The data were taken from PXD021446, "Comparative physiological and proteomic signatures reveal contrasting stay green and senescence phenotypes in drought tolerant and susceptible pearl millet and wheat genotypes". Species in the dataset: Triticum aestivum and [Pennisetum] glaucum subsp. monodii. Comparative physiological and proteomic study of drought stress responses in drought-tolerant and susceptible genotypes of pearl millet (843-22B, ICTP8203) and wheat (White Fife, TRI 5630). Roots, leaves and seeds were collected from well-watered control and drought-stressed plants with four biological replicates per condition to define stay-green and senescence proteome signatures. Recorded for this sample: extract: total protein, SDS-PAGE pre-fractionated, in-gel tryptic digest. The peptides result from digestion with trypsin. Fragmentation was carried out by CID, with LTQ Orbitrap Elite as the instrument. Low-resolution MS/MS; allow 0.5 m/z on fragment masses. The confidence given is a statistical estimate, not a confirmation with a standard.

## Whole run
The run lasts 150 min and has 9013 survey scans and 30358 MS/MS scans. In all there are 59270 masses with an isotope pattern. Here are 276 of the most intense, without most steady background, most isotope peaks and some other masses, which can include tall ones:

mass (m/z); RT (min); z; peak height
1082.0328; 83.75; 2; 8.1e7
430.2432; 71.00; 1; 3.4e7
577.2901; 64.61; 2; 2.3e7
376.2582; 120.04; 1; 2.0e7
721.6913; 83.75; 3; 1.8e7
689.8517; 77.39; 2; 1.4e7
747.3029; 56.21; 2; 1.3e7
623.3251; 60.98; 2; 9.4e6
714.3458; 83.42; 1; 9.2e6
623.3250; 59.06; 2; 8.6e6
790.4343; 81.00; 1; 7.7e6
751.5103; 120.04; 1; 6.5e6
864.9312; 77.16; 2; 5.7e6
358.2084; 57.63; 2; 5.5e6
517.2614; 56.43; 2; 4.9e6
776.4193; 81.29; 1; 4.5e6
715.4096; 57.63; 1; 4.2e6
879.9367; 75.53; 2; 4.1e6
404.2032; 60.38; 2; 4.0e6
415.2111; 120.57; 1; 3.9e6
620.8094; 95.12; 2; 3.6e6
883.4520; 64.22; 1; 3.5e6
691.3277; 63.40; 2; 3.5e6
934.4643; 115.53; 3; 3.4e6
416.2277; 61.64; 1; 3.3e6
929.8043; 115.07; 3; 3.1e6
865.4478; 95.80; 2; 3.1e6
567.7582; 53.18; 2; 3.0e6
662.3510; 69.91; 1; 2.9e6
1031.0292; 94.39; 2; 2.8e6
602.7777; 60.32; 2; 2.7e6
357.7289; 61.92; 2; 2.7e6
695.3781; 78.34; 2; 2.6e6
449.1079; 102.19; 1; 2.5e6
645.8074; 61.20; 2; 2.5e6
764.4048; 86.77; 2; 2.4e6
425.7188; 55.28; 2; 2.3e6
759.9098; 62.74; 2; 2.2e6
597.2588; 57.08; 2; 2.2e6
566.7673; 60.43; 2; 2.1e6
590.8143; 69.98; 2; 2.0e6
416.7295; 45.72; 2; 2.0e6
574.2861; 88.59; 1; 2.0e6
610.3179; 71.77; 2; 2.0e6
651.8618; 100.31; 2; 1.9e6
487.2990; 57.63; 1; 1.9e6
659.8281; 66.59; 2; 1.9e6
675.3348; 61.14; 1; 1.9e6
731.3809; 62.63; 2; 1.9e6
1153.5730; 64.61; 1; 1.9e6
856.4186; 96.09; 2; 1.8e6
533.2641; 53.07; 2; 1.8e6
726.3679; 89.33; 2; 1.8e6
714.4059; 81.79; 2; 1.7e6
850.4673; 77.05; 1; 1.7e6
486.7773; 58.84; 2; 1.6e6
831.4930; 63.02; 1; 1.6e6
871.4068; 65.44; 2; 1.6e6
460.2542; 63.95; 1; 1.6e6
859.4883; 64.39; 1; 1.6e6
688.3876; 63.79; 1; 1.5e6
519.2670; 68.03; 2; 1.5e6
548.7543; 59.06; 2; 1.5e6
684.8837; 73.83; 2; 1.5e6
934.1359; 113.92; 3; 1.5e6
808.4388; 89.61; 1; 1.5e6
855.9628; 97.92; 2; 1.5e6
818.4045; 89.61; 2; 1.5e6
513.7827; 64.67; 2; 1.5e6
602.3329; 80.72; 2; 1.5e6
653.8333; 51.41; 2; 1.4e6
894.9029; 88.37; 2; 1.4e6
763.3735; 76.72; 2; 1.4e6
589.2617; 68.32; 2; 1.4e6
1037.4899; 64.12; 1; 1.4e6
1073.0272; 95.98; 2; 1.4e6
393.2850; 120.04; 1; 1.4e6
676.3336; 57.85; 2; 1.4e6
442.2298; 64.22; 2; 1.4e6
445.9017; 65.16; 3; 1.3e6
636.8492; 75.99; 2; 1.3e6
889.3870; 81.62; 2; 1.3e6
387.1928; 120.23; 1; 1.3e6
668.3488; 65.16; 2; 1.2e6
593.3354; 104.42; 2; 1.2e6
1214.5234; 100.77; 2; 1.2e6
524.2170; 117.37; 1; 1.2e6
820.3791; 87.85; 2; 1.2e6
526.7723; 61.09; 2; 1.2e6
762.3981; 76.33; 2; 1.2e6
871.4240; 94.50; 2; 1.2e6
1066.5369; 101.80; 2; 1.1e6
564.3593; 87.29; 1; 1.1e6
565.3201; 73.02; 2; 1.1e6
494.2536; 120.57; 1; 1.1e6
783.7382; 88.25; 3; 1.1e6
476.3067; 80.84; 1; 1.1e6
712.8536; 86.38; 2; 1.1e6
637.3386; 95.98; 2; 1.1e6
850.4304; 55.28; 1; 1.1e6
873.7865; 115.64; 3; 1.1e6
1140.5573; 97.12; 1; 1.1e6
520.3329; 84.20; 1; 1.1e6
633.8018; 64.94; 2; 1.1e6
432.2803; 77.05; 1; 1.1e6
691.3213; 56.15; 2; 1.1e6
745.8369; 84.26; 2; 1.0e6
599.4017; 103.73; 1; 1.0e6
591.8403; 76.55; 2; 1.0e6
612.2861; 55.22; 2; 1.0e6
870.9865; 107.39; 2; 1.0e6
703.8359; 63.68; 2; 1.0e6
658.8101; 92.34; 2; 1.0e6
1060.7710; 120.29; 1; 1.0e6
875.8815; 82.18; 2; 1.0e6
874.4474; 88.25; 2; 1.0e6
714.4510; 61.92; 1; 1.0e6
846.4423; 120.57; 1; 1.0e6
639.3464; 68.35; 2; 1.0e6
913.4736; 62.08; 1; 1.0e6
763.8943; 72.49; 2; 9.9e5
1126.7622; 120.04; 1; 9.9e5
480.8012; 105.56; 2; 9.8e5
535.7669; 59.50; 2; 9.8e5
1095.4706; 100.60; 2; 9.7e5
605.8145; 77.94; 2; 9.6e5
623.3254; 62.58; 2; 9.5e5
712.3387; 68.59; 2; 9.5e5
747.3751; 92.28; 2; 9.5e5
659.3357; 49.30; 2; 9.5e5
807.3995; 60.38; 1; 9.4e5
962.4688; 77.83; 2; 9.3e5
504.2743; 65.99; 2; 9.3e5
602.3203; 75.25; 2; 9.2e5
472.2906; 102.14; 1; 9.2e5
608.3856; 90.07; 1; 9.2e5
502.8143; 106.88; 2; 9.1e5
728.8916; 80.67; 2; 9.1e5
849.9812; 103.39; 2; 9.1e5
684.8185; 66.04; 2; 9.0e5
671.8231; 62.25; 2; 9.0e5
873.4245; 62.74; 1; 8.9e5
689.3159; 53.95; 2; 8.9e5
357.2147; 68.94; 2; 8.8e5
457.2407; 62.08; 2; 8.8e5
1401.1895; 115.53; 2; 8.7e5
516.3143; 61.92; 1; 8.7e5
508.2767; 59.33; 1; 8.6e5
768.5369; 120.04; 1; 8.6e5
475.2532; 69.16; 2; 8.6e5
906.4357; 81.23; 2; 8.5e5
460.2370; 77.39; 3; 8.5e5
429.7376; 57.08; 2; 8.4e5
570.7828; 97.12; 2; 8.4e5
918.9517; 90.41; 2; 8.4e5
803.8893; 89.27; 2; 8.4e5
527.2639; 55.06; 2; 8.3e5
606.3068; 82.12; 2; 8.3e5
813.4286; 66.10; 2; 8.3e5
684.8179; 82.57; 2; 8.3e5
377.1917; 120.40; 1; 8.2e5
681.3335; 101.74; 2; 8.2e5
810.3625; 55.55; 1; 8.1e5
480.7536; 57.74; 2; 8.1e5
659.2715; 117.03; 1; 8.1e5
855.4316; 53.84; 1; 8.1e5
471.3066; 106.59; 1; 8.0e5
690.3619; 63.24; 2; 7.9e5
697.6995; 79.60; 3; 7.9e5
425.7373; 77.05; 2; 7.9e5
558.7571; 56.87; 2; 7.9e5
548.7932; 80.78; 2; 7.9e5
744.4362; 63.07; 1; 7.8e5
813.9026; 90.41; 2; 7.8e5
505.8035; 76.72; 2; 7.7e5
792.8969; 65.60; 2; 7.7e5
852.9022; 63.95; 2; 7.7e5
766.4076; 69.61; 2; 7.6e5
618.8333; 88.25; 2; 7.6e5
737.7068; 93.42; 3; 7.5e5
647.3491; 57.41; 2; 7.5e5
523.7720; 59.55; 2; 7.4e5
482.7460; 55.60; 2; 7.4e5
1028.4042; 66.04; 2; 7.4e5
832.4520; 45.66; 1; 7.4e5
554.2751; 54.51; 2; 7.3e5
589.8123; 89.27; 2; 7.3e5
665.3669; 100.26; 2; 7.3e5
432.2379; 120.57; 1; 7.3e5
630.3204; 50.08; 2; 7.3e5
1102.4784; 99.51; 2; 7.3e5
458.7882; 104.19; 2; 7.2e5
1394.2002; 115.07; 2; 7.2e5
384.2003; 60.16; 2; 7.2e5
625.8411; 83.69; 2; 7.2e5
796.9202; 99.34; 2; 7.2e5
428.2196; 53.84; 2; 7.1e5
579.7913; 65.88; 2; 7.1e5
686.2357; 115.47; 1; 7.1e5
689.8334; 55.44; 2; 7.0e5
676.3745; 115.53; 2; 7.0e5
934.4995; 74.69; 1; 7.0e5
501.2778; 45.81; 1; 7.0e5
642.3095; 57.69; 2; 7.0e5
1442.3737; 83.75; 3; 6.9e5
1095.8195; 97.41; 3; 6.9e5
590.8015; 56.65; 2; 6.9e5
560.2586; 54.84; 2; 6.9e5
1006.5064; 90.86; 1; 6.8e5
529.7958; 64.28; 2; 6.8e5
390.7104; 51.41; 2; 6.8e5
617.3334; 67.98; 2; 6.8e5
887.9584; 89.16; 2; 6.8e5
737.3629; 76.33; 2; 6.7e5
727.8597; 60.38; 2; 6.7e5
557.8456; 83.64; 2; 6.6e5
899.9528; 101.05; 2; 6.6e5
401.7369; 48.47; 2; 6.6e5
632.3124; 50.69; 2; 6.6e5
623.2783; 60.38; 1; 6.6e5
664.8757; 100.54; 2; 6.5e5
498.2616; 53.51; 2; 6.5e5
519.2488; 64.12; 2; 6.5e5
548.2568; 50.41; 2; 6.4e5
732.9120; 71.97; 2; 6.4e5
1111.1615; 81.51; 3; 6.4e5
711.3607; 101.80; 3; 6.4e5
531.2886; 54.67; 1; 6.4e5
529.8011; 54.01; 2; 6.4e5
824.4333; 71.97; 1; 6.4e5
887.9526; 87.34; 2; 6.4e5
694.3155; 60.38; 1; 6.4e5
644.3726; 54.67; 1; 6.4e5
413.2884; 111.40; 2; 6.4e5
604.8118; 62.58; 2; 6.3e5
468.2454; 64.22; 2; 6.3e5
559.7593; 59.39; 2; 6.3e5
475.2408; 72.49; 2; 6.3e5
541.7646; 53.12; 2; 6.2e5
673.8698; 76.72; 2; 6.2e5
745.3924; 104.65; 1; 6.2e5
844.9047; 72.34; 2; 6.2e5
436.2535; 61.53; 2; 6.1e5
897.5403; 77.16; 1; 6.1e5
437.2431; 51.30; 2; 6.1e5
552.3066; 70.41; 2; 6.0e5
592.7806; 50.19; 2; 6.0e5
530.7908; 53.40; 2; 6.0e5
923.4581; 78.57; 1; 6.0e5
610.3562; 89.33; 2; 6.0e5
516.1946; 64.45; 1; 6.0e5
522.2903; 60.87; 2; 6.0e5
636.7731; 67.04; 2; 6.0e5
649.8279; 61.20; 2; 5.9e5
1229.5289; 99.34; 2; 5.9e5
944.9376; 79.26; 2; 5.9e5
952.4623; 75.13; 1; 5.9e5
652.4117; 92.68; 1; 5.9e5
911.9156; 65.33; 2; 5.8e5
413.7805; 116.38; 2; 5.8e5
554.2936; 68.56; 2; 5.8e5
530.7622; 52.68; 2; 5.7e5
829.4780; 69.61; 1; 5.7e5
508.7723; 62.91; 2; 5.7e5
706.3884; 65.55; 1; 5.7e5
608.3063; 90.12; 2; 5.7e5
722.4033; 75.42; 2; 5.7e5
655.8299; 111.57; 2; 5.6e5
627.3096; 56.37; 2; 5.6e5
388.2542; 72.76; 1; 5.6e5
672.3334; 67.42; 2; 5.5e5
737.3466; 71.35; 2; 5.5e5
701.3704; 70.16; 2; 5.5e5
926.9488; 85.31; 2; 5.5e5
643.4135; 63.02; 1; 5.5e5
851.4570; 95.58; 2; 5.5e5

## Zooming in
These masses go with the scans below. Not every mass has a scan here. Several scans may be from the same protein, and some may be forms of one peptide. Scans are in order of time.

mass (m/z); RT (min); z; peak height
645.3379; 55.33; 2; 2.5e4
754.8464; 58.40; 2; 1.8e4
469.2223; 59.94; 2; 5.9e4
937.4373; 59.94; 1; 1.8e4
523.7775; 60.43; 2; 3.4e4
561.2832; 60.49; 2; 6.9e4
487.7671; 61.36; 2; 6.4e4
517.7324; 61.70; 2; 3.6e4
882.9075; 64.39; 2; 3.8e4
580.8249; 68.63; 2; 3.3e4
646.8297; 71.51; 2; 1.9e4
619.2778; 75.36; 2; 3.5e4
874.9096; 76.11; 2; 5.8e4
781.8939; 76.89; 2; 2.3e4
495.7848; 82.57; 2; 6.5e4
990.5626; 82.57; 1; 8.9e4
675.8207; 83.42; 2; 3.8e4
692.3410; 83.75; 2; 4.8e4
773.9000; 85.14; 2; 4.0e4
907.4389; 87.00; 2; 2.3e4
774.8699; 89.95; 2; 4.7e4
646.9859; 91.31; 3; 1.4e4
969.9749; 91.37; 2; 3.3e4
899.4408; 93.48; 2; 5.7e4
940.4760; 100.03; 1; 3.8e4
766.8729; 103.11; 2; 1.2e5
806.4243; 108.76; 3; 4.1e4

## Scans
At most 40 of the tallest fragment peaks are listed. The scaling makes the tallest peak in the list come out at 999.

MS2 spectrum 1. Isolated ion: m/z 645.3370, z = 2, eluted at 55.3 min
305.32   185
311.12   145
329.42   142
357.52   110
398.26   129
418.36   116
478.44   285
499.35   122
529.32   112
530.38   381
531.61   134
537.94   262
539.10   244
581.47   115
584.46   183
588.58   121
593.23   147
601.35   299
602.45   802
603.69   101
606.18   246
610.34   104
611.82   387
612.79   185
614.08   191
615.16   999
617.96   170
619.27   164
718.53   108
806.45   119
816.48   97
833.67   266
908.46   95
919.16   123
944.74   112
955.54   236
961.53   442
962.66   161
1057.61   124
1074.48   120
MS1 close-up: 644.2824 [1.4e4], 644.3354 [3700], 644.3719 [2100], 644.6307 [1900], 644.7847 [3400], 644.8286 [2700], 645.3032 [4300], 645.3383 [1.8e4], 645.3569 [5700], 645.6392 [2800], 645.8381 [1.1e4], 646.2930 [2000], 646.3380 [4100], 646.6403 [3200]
Assignments:
305.32 → y3
418.36 → y4
718.53 → y6
833.67 → y7
961.53 → y8
1074.48 → y9
537.94 → y9(2+)
588.58 → y10(2+)
329.42 → b3
816.48 → y7-17
1057.61 → y9-17
962.66 → y8 13C
Candidate sequences:
  NTIQDEK[Carbamyl]IASK	0.70

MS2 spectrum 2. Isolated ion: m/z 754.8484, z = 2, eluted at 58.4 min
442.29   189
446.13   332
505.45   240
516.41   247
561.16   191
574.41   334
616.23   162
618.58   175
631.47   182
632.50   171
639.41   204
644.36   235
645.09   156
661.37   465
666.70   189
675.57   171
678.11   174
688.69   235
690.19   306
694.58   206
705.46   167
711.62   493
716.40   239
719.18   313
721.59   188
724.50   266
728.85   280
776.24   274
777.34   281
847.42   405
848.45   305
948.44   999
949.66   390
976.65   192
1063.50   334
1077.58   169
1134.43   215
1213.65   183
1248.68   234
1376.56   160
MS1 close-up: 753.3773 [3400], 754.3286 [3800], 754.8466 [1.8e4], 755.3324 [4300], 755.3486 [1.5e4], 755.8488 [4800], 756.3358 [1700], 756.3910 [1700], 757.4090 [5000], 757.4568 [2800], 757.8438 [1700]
Assignments:
446.13 → y4
574.41 → y5
661.37 → y6
776.24 → y7
847.42 → y8
948.44 → y9
1077.58 → y10
1134.43 → y11
1248.68 → y12
561.16 → b5
1063.50 → b10
1376.56 → b13
716.40 → b7-17
644.36 → b6-18 or y6-17
Candidate sequences:
  FLNGETADSKPDTN	0.99

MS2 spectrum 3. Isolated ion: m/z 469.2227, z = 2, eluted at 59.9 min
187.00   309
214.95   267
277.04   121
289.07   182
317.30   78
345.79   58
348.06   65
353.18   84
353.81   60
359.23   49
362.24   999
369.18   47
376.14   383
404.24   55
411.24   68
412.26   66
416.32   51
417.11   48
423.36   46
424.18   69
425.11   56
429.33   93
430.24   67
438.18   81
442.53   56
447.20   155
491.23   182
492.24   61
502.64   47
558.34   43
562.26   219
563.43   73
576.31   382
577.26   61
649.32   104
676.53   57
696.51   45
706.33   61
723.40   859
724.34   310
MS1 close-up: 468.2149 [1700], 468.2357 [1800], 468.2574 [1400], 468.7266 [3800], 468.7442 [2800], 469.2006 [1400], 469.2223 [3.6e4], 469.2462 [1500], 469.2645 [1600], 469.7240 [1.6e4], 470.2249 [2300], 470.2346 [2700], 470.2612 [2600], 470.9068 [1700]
Assignments:
376.14 → y4
447.20 → y5
576.31 → y6
723.40 → y7
491.23 → b4
562.26 → b5
649.32 → b6
359.23 → y4-17
429.33 → y5-18
558.34 → y6-18
353.18 → y7-18(2+)
187.00 → a2
289.07 → y3 or y6(2+)
362.24 → b3 or y7(2+)
492.24 → b4 13C
563.43 → b5 13C
577.26 → y6 13C
724.34 → y7 13C
Candidate sequences:
  DVFEASGGR	0.99

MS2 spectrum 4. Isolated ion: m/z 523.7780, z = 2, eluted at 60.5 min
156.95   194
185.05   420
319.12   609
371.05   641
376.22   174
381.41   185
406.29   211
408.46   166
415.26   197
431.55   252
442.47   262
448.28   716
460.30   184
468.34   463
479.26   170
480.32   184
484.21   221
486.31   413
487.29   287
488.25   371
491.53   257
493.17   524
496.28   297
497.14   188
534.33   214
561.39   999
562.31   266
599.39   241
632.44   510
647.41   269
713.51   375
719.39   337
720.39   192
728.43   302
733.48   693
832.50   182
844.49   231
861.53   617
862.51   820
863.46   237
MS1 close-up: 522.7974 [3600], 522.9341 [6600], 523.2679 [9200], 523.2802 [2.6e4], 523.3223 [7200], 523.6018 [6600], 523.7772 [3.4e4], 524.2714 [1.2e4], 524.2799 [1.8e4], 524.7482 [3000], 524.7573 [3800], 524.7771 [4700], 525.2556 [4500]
Assignments:
319.12 → y3
448.28 → y4
561.39 → y5
632.44 → y6
733.48 → y7
862.51 → y8
488.25 → y9(2+)
185.05 → b2
415.26 → b4
486.31 → b5
599.39 → b6
728.43 → b7
468.34 → b5-18
844.49 → y8-18 or a9
562.31 → y5 13C
863.46 → y8 13C
Candidate sequences:
  ALETALEGSR	0.99

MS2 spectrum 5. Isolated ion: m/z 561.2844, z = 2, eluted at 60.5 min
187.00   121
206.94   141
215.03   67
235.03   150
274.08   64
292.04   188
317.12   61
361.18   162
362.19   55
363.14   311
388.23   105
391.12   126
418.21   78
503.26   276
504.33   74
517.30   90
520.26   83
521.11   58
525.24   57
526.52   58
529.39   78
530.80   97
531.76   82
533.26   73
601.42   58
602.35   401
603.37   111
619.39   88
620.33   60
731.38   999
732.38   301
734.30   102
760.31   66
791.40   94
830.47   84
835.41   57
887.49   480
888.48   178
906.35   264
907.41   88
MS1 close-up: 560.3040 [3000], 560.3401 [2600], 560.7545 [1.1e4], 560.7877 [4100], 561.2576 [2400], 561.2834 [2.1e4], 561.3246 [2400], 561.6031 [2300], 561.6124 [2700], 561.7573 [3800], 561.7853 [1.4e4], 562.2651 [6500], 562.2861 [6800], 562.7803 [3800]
Assignments:
317.12 → y3
388.23 → y4
503.26 → y5
602.35 → y6
731.38 → y7
830.47 → y8
887.49 → y9
235.03 → b2
292.04 → b3
391.12 → b4
520.26 → b5
619.39 → b6
734.30 → b7
274.08 → b3-18
601.42 → b6-18
363.14 → a4
504.33 → y5 13C
603.37 → y6 13C
732.38 → y7 13C
888.48 → y9 13C
Candidate sequences:
  YAGVEVDAAAR	0.99

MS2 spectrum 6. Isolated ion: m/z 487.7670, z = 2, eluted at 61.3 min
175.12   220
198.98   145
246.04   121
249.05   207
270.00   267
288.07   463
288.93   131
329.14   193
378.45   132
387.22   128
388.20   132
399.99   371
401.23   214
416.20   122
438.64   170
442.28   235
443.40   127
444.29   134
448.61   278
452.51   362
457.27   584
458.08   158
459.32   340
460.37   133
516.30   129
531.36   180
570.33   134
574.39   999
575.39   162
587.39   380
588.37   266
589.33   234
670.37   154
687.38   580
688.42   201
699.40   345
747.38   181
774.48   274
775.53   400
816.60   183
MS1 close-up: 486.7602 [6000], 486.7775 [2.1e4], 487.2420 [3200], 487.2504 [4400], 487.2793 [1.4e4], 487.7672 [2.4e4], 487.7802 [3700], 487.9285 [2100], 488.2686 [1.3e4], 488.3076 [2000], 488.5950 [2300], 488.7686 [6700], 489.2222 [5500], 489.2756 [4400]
Assignments:
175.12 → y1
459.32 → y3
574.39 → y4
816.60 → y6
452.51 → y7(2+)
516.30 → b5
442.28 → y3-17
288.07 → b3 or y2
670.37 → y5-17 or b6-17
687.38 → y5 or b6
460.37 → y3 13C
575.39 → y4 13C
Candidate sequences:
  ASELDK[Carbamyl]IR	0.80

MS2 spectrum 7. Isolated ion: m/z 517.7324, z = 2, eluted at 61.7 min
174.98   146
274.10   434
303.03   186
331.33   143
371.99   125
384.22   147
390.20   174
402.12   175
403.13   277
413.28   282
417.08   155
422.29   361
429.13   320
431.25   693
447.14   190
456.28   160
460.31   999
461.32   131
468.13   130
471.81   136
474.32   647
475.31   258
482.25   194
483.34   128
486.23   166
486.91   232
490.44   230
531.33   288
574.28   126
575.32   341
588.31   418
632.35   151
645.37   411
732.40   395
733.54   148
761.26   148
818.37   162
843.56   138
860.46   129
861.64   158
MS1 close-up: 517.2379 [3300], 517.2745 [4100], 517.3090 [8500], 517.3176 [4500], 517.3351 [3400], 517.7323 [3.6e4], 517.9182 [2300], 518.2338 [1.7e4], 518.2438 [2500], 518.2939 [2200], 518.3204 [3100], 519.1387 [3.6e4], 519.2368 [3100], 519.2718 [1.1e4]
Assignments:
274.10 → y2
403.13 → y3
460.31 → y4
531.33 → y5
588.31 → y6
645.37 → y7
732.40 → y8
431.25 → y9(2+)
303.03 → b2
390.20 → b3
447.14 → b4
575.32 → b6
632.35 → b7
761.26 → b8
860.46 → b9
429.13 → b4-18
486.23 → b5-18
461.32 → y4 13C
733.54 → y8 13C
Candidate sequences:
  [Acetyl]-MESGGAGEVR	0.99

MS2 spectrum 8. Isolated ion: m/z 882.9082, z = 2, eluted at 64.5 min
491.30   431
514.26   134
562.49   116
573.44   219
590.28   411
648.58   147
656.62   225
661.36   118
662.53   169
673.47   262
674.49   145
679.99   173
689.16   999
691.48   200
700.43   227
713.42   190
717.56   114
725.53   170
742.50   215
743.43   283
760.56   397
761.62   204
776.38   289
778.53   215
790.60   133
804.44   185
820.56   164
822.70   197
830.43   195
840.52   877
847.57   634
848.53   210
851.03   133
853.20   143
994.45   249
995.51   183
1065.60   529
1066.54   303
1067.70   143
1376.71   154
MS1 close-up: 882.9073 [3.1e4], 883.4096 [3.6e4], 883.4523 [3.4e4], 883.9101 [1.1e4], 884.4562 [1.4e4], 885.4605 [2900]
Assignments:
491.30 → y4
590.28 → y5
661.36 → y6
776.38 → y7
847.57 → y8
994.45 → y9
1065.60 → y10
1376.71 → y13
689.16 → y13(2+)
700.43 → b7
743.43 → a8
573.44 → a6 or y5-17
830.43 → y8-17 or y16-18(2+)
848.53 → y8 13C
995.51 → y9 13C
1066.54 → y10 13C
Candidate sequences:
  SVSDPDVAM[Oxidation]ADAVTNTR	0.99

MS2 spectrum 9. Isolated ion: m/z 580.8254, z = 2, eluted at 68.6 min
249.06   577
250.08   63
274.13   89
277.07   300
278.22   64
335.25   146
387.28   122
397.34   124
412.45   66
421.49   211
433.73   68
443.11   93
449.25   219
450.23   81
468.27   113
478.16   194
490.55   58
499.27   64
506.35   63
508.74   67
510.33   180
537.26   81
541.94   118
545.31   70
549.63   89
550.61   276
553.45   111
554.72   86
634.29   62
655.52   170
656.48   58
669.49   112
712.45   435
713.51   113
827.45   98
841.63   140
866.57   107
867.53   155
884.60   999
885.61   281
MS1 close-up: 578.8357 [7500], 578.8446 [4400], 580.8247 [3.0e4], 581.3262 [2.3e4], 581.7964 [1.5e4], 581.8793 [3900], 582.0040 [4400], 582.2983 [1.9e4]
Assignments:
274.13 → y2
387.28 → y3
655.52 → y5
712.45 → y6
827.45 → y7
884.60 → y8
499.27 → y9(2+)
277.07 → b2
449.25 → b4
506.35 → b5
433.73 → y8-18(2+)
249.06 → a2
450.23 → b4 13C
656.48 → y5 13C
713.51 → y6 13C
885.61 → y8 13C
Candidate sequences:
  YLGDGPK[Carbamyl]LVR	0.85

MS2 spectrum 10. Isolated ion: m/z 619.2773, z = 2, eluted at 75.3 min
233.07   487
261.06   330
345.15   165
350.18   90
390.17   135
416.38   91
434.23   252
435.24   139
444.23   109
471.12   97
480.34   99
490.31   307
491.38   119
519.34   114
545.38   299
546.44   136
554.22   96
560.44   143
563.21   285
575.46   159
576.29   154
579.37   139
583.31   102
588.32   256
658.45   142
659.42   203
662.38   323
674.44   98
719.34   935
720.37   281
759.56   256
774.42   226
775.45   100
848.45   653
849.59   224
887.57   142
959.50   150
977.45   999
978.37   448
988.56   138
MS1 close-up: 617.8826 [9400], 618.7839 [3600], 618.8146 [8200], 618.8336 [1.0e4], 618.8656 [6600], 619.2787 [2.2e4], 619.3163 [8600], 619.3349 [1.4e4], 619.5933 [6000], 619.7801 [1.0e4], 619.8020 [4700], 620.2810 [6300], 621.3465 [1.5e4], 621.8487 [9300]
Assignments:
490.31 → y3
662.38 → y5
719.34 → y6
848.45 → y7
977.45 → y8
261.06 → b2
390.17 → b3
519.34 → b4
588.32 → y4-17
233.07 → a2
491.38 → y3 13C
720.37 → y6 13C
849.59 → y7 13C
978.37 → y8 13C
Candidate sequences:
  LFEEGGDWER	0.99

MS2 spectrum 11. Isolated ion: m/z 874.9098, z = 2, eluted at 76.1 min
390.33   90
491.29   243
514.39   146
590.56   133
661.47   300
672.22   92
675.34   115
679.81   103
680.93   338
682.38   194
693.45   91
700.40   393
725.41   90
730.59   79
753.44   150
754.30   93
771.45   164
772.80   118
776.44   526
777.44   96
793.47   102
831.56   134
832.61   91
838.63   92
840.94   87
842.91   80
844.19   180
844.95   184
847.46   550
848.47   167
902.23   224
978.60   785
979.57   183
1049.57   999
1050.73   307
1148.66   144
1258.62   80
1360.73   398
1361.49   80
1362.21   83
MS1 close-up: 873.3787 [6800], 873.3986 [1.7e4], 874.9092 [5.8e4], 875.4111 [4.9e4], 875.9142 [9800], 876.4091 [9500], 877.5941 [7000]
Against scan 8, this peptide measures about 16.00 Da lighter. Shared peaks include that scan's b7, y4, y5, y6, y7 and y8. Shifted by that mass, divided by the ion's charge: that scan's y9 to 978.60, y10 to 1049.57, y13 to 1360.73, y13(2+) to 680.93.
Assignments:
390.33 → y3
491.29 → y4
590.56 → y5
661.47 → y6
776.44 → y7
847.46 → y8
978.60 → y9
1049.57 → y10
1148.66 → y11
1360.73 → y13
680.93 → y13(2+)
831.56 → y16(2+)
700.40 → b7
771.45 → b8
1258.62 → b13
682.38 → b7-18
753.44 → b8-18
754.30 → b8-18 13C
777.44 → y7 13C
848.47 → y8 13C
979.57 → y9 13C
1050.73 → y10 13C
Candidate sequences:
  SVSDPDVAMADAVTNTR	0.99

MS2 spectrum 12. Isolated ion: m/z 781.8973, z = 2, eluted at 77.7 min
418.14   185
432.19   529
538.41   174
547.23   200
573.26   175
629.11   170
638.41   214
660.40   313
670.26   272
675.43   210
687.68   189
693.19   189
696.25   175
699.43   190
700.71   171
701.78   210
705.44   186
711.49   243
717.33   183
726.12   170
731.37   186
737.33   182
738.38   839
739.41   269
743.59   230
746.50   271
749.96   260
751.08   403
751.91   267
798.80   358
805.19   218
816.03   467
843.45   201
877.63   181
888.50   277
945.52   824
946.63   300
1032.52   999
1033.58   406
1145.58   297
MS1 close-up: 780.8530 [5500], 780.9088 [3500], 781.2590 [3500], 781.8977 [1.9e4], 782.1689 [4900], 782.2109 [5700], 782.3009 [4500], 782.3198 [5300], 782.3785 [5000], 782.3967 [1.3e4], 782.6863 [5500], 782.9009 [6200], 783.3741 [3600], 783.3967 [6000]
Assignments:
432.19 → y4
547.23 → y5
660.40 → y6
888.50 → y8
945.52 → y9
1032.52 → y10
1145.58 → y11
573.26 → y11(2+)
746.50 → y14(2+)
418.14 → b4
675.43 → b7
946.63 → y9 13C
1033.58 → y10 13C
Candidate sequences:
  AAQM[Oxidation]LSGIDLDSGIR	0.99

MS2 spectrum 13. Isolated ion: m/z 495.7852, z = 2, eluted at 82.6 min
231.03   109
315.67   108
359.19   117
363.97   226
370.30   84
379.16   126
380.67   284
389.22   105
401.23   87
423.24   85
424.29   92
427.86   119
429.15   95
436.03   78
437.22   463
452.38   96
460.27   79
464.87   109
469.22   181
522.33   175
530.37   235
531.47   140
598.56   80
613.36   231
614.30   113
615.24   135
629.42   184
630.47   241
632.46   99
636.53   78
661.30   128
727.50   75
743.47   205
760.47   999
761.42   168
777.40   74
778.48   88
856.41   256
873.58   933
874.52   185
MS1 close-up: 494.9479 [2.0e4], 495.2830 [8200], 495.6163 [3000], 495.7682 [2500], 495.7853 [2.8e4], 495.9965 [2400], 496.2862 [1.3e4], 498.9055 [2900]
Assignments:
231.03 → y2
359.19 → y3
522.33 → y4
636.53 → y5
778.48 → y7
469.22 → b5
632.46 → b6
760.47 → b7
873.58 → b8
615.24 → b6-17
743.47 → b7-17
856.41 → b8-17
761.42 → b7 13C
874.52 → b8 13C
Candidate sequences:
  LVAANYQIV	0.99

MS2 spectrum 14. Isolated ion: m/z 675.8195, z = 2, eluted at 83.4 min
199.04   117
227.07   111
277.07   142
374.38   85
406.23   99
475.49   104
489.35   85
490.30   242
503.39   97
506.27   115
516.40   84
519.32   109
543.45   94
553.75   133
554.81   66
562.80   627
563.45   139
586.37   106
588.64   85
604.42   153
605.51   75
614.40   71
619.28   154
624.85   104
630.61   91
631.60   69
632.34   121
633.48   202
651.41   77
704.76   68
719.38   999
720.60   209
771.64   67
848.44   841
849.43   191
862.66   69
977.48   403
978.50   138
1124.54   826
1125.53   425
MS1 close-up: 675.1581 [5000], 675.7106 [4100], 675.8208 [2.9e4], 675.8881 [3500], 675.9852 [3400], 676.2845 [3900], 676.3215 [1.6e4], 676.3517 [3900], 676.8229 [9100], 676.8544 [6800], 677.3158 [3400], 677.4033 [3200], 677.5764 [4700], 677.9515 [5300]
Relative to scan 10, the neutral mass is about 113.08 Da heavier. The peaks in common include scan 10's y3, y6, y7 and y8. Moved by the same mass: that scan's b2 to 374.38 (b3 here), b3 to 503.39 (b4 here), b4 to 632.34 (b5 here).
Assignments:
490.30 → y3
719.38 → y6
848.44 → y7
977.48 → y8
489.35 → y8(2+)
1124.54 → y9
562.80 → y9(2+)
619.28 → y10(2+)
374.38 → b3
503.39 → b4
632.34 → b5
553.75 → y9-18(2+)
614.40 → b5-18
604.42 → a5
849.43 → y7 13C
978.50 → y8 13C
1125.53 → y9 13C
Candidate sequences:
  ILFEEGGDWER	0.99

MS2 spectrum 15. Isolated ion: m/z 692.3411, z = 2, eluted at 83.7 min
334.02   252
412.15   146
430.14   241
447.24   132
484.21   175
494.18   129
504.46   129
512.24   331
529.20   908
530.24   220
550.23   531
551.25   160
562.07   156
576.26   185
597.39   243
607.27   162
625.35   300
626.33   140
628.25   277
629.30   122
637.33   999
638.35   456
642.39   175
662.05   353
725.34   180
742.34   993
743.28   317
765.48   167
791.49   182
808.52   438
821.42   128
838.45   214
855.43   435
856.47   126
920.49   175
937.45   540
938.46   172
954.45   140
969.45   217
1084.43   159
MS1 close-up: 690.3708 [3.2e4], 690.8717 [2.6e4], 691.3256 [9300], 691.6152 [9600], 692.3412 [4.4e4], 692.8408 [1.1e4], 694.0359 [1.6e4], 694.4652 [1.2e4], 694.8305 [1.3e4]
Assignments:
550.23 → y4
637.33 → y5
808.52 → y6
937.45 → y7
334.02 → b3
447.24 → b4
576.26 → b5
551.25 → y4 13C
638.35 → y5 13C
938.46 → y7 13C
Candidate sequences:
  FADLEK[Carbamyl]SPMFR	0.90

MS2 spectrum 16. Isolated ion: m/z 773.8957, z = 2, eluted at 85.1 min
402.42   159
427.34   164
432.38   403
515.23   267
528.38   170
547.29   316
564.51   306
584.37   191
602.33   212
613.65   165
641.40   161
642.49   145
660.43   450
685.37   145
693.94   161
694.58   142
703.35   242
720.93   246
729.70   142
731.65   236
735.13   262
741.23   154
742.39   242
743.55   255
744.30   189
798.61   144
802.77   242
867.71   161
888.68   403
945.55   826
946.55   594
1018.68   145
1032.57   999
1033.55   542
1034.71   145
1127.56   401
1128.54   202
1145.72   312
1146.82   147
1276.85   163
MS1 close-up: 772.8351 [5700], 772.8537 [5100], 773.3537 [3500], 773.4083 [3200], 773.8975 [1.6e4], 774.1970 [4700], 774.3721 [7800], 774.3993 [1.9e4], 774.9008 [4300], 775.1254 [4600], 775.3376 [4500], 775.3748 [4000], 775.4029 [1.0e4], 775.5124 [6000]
Relative to scan 12, the neutral mass is about 16.00 Da lighter. Shared peaks include scan 12's y4, y5, y6, y8, y9, y10 and y11.
Assignments:
432.38 → y4
547.29 → y5
660.43 → y6
888.68 → y8
945.55 → y9
1032.57 → y10
1145.72 → y11
1276.85 → y12
515.23 → b5
602.33 → b6
564.51 → y11-18(2+)
693.94 → y13-18(2+)
584.37 → b6-18
641.40 → b7-18
946.55 → y9 13C
1033.55 → y10 13C
1146.82 → y11 13C
Candidate sequences:
  AAQMLSGIDLDSGIR	0.99

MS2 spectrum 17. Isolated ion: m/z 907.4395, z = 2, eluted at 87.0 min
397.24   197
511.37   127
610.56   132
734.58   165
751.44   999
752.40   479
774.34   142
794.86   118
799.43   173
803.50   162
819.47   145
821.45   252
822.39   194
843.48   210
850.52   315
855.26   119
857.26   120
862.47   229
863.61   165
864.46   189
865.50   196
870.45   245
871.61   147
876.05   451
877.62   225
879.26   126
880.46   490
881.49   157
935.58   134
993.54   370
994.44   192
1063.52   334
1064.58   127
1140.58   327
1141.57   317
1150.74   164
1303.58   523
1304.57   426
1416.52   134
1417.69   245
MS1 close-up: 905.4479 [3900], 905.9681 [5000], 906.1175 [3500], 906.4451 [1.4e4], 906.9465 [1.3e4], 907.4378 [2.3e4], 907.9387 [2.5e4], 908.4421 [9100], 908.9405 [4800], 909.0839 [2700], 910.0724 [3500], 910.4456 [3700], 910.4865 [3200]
Assignments:
397.24 → y3
751.44 → y7
880.46 → y8
993.54 → y9
1140.58 → y10
1303.58 → y11
511.37 → b5
1063.52 → b9
1417.69 → b13
862.47 → y8-18
803.50 → b7-18
821.45 → b7 or y14(2+)
752.40 → y7 13C
881.49 → y8 13C
994.44 → y9 13C
1064.58 → b9 13C
Candidate sequences:
  DGPQLYM[Oxidation]IEPSGLSYK	0.99

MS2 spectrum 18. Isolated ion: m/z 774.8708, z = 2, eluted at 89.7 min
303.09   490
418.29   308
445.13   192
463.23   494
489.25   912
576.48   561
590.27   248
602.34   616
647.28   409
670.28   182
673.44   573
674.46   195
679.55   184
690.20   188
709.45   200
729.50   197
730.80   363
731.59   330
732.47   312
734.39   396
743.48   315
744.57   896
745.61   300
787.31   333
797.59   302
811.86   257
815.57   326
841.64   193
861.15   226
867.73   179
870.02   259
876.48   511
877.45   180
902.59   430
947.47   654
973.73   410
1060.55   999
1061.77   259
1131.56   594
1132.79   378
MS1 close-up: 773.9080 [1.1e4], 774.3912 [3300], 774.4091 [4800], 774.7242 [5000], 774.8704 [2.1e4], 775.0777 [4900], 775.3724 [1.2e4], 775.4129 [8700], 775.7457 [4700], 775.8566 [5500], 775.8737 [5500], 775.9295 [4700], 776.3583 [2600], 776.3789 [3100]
Assignments:
418.29 → y3
489.25 → y4
602.34 → y5
673.44 → y6
744.57 → y7
815.57 → y8
902.59 → y9
973.73 → y10
463.23 → b4
647.28 → b6
734.39 → b7
876.48 → b9
947.47 → b10
1060.55 → b11
1131.56 → b12
445.13 → b4-18
674.46 → y6 13C
745.61 → y7 13C
877.45 → b9 13C
Candidate sequences:
  [Acetyl]-M[Oxidation]DSALASAAAIADQR	0.99

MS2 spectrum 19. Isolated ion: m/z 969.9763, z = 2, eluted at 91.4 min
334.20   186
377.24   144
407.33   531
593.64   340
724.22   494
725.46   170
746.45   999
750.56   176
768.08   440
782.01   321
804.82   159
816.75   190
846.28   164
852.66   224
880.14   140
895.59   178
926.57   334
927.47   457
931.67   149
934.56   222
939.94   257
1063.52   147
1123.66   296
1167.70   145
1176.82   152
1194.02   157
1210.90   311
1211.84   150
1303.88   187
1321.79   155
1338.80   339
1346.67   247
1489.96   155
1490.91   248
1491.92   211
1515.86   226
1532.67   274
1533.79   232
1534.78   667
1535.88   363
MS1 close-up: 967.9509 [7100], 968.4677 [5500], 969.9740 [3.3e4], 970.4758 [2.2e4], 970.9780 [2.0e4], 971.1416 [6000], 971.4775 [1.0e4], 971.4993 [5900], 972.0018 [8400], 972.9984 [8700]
Assignments:
407.33 → y3
593.64 → y4
724.22 → y5
895.59 → y6
1123.66 → y8
1210.90 → y9
1338.80 → y10
1534.78 → y12
768.08 → y12(2+)
334.20 → b3
931.67 → b9
1346.67 → b12
1532.67 → b13
1321.79 → y10-17
1515.86 → b13-17
377.24 → a4
1211.84 → y9 13C
1533.79 → b13 13C
1535.88 → y12 13C
Candidate sequences:
  FADAPVQSDIK[Carbamyl]MWPYK	0.90

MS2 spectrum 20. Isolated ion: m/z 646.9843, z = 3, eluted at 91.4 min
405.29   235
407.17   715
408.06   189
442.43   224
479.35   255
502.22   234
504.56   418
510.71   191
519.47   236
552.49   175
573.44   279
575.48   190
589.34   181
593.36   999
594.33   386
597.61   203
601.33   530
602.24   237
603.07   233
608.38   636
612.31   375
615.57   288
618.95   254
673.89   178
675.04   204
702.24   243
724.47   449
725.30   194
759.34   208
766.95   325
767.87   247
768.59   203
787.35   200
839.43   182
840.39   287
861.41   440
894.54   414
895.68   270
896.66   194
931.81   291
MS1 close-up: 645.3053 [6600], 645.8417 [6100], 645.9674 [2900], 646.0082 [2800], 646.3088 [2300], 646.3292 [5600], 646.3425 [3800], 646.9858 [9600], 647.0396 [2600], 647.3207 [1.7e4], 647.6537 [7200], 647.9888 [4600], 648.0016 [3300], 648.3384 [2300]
Same neutral mass as scan 19, at another charge and at about the same time. Shared peaks include that scan's y3, y4 and y5.
Assignments:
407.17 → y3
593.36 → y4
724.47 → y5
861.41 → y14(2+)
405.29 → b4
502.22 → b5
601.33 → b6
608.38 → b11(2+)
673.89 → b12(2+)
766.95 → b13(2+)
408.06 → y3 13C
594.33 → y4 13C
602.24 → b6 13C
725.30 → y5 13C
Candidate sequences:
  FADAPVQSDIK[Carbamyl]MWPYK	0.90

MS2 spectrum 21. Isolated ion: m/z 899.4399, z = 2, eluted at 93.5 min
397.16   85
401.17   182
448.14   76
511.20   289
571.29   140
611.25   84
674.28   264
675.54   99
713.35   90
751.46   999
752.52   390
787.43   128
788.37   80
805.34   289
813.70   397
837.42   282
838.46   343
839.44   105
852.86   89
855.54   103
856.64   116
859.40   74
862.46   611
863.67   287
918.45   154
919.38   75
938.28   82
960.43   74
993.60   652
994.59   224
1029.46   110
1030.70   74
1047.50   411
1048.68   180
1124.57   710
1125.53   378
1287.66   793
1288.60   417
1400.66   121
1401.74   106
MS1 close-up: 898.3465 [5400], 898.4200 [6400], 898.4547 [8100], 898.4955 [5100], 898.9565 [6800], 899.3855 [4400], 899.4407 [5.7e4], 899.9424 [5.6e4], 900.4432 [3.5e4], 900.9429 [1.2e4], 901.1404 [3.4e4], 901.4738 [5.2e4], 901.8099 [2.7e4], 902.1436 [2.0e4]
Against scan 17, this peptide measures about 16.00 Da lighter. Shared peaks include scan 17's b5, y3, y7 and y9. Moved by the same mass: that scan's b9 to 1047.50, y10 to 1124.57, y11 to 1287.66.
Assignments:
397.16 → y3
751.46 → y7
993.60 → y9
1124.57 → y10
1287.66 → y11
1400.66 → y12
813.70 → y14(2+)
511.20 → b5
674.28 → b6
805.34 → b7
918.45 → b8
1047.50 → b9
787.43 → b7-18
1029.46 → b9-18
752.52 → y7 13C
919.38 → b8 13C
994.59 → y9 13C
1048.68 → b9 13C
1125.53 → y10 13C
Candidate sequences:
  DGPQLYMIEPSGLSYK	0.99

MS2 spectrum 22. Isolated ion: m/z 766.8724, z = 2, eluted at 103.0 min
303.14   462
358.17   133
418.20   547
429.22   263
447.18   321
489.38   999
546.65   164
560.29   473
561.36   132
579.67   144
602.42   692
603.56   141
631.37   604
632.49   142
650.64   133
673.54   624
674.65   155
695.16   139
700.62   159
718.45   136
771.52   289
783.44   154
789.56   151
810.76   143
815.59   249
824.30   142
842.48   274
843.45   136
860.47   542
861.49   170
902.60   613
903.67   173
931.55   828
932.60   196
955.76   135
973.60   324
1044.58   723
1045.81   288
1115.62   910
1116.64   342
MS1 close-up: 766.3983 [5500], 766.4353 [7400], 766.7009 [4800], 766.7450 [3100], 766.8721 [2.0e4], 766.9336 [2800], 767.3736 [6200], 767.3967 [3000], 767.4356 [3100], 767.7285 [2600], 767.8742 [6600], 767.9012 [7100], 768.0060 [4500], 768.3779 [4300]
Against scan 18, this peptide measures about 16.00 Da lighter. Recurring here: that scan's y3, y4, y5, y6, y8, y9 and y10. Moved by the same mass: that scan's b4 to 447.18, b6 to 631.37, b7 to 718.45, b9 to 860.47, b10 to 931.55.
Assignments:
303.14 → y2
418.20 → y3
489.38 → y4
602.42 → y5
673.54 → y6
815.59 → y8
902.60 → y9
973.60 → y10
579.67 → y12(2+)
447.18 → b4
560.29 → b5
631.37 → b6
718.45 → b7
789.56 → b8
860.47 → b9
931.55 → b10
1044.58 → b11
1115.62 → b12
358.17 → b3-18
429.22 → b4-18
842.48 → b9-18
561.36 → b5 13C
603.56 → y5 13C
632.49 → b6 13C
674.65 → y6 13C
843.45 → b9-18 13C
861.49 → b9 13C
903.67 → y9 13C
932.60 → b10 13C
1116.64 → b12 13C
Candidate sequences:
  [Acetyl]-MDSALASAAAIADQR	0.99

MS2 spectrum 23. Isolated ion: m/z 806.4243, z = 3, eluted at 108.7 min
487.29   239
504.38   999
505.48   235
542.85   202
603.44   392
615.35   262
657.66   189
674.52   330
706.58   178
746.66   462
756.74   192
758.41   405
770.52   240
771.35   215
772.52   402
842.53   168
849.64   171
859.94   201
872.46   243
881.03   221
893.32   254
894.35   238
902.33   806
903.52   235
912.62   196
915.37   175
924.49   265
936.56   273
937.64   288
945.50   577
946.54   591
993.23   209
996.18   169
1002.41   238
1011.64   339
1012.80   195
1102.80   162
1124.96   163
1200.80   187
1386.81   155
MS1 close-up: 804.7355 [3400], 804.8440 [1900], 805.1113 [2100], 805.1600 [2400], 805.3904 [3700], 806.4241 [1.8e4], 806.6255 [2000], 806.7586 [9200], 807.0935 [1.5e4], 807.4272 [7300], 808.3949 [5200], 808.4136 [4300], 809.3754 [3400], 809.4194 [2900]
Assignments:
504.38 → y4
603.44 → y5
674.52 → y6
902.33 → y16(2+)
945.50 → y17(2+)
1002.41 → y18(2+)
615.35 → b6
912.62 → b9
1011.64 → b10
1386.81 → b13
758.41 → b14(2+)
872.46 → b16(2+)
487.29 → y4-17
936.56 → y17-18(2+)
993.23 → y18-18(2+)
505.48 → y4 13C
1012.80 → b10 13C
Candidate sequences:
  VADELSPSIVFIDEIDAVGTK[Carbamyl]R	0.40

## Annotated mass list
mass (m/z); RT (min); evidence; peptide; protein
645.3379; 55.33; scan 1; NTIQDEK[Carbamyl]IASK (uncertain); Uncharacterized protein (A0A1D5YF62), if the peptide is right
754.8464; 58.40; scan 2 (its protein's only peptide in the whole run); FLNGETADSKPDTN; Beta-glucosidase (A0A9R1JWA7) (rests on one peptide)
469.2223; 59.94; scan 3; DVFEASGGR; D-3-phosphoglycerate dehydrogenase (A0A7H4LPA3)
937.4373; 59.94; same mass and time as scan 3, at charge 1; DVFEASGGR; D-3-phosphoglycerate dehydrogenase (A0A7H4LPA3)
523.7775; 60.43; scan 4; ALETALEGSR; L-gulonolactone oxidase (A0A3B6NNT3)
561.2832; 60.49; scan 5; YAGVEVDAAAR; L-gulonolactone oxidase (A0A3B6NNT3)
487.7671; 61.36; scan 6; ASELDK[Carbamyl]IR (uncertain); Coatomer subunit delta (A0A3B5Y1I8), if the peptide is right
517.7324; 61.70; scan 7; [Acetyl]-MESGGAGEVR; soluble epoxide hydrolase (A0A3B6KCP1)
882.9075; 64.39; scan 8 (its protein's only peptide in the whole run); SVSDPDVAM[Oxidation]ADAVTNTR; TBCC domain-containing protein 1 (A0A9R1N1J8) (rests on one peptide)
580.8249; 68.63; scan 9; YLGDGPK[Carbamyl]LVR; AAA+ ATPase domain-containing protein (A0A9R1JDT5)
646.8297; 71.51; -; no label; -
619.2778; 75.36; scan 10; LFEEGGDWER; 26S proteasome regulatory subunit RPN7 (A0A3B6C8T1)
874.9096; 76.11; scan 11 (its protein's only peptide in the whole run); SVSDPDVAMADAVTNTR; TBCC domain-containing protein 1 (A0A9R1N1J8) (rests on one peptide)
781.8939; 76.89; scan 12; AAQM[Oxidation]LSGIDLDSGIR; COP9 signalosome complex subunit 4 (A0A9R1GYB2)
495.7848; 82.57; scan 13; LVAANYQIV; Coatomer subunit delta (A0A3B5Y1I8)
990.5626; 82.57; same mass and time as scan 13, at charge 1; LVAANYQIV; Coatomer subunit delta (A0A3B5Y1I8)
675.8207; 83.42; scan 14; ILFEEGGDWER; 26S proteasome regulatory subunit RPN7 (A0A3B6C8T1)
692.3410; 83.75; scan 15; FADLEK[Carbamyl]SPMFR; Protein RETICULATA-RELATED 4, chloroplastic (A0A3B5Y128)
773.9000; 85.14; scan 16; AAQMLSGIDLDSGIR; COP9 signalosome complex subunit 4 (A0A9R1GYB2)
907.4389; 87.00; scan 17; DGPQLYM[Oxidation]IEPSGLSYK; Proteasome subunit alpha type (A0A9R1HYW2)
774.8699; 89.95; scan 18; [Acetyl]-M[Oxidation]DSALASAAAIADQR; COP9 signalosome complex subunit 4 (A0A9R1GYB2)
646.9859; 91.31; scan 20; FADAPVQSDIK[Carbamyl]MWPYK; Uncharacterized protein (A0A1D5YF62)
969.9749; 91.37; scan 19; FADAPVQSDIK[Carbamyl]MWPYK; Uncharacterized protein (A0A1D5YF62)
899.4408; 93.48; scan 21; DGPQLYMIEPSGLSYK; Proteasome subunit alpha type (A0A9R1HYW2)
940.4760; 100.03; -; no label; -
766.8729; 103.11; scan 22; [Acetyl]-MDSALASAAAIADQR; COP9 signalosome complex subunit 4 (A0A9R1GYB2)
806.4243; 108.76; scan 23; VADELSPSIVFIDEIDAVGTK[Carbamyl]R (only a guess); AAA+ ATPase domain-containing protein (A0A9R1JDT5), if the peptide is right

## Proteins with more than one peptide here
- Scans 4 and 5: 2 peptides of L-gulonolactone oxidase (LOC123132483, A0A3B6NNT3, Triticum aestivum). These scans cover residues 116-126 and 312-321 of its 586 residues.
- Scans 10 and 14: 2 peptides of 26S proteasome regulatory subunit RPN7 (LOC123189569, A0A3B6C8T1, Triticum aestivum). These scans cover residues 165-175 of its 388 residues.
- Scans 12, 16, 18 and 22: 2 peptides of COP9 signalosome complex subunit 4 (CFC21_062682, A0A9R1GYB2, Triticum aestivum). These scans cover residues 1-15 and 117-131 of its 399 residues.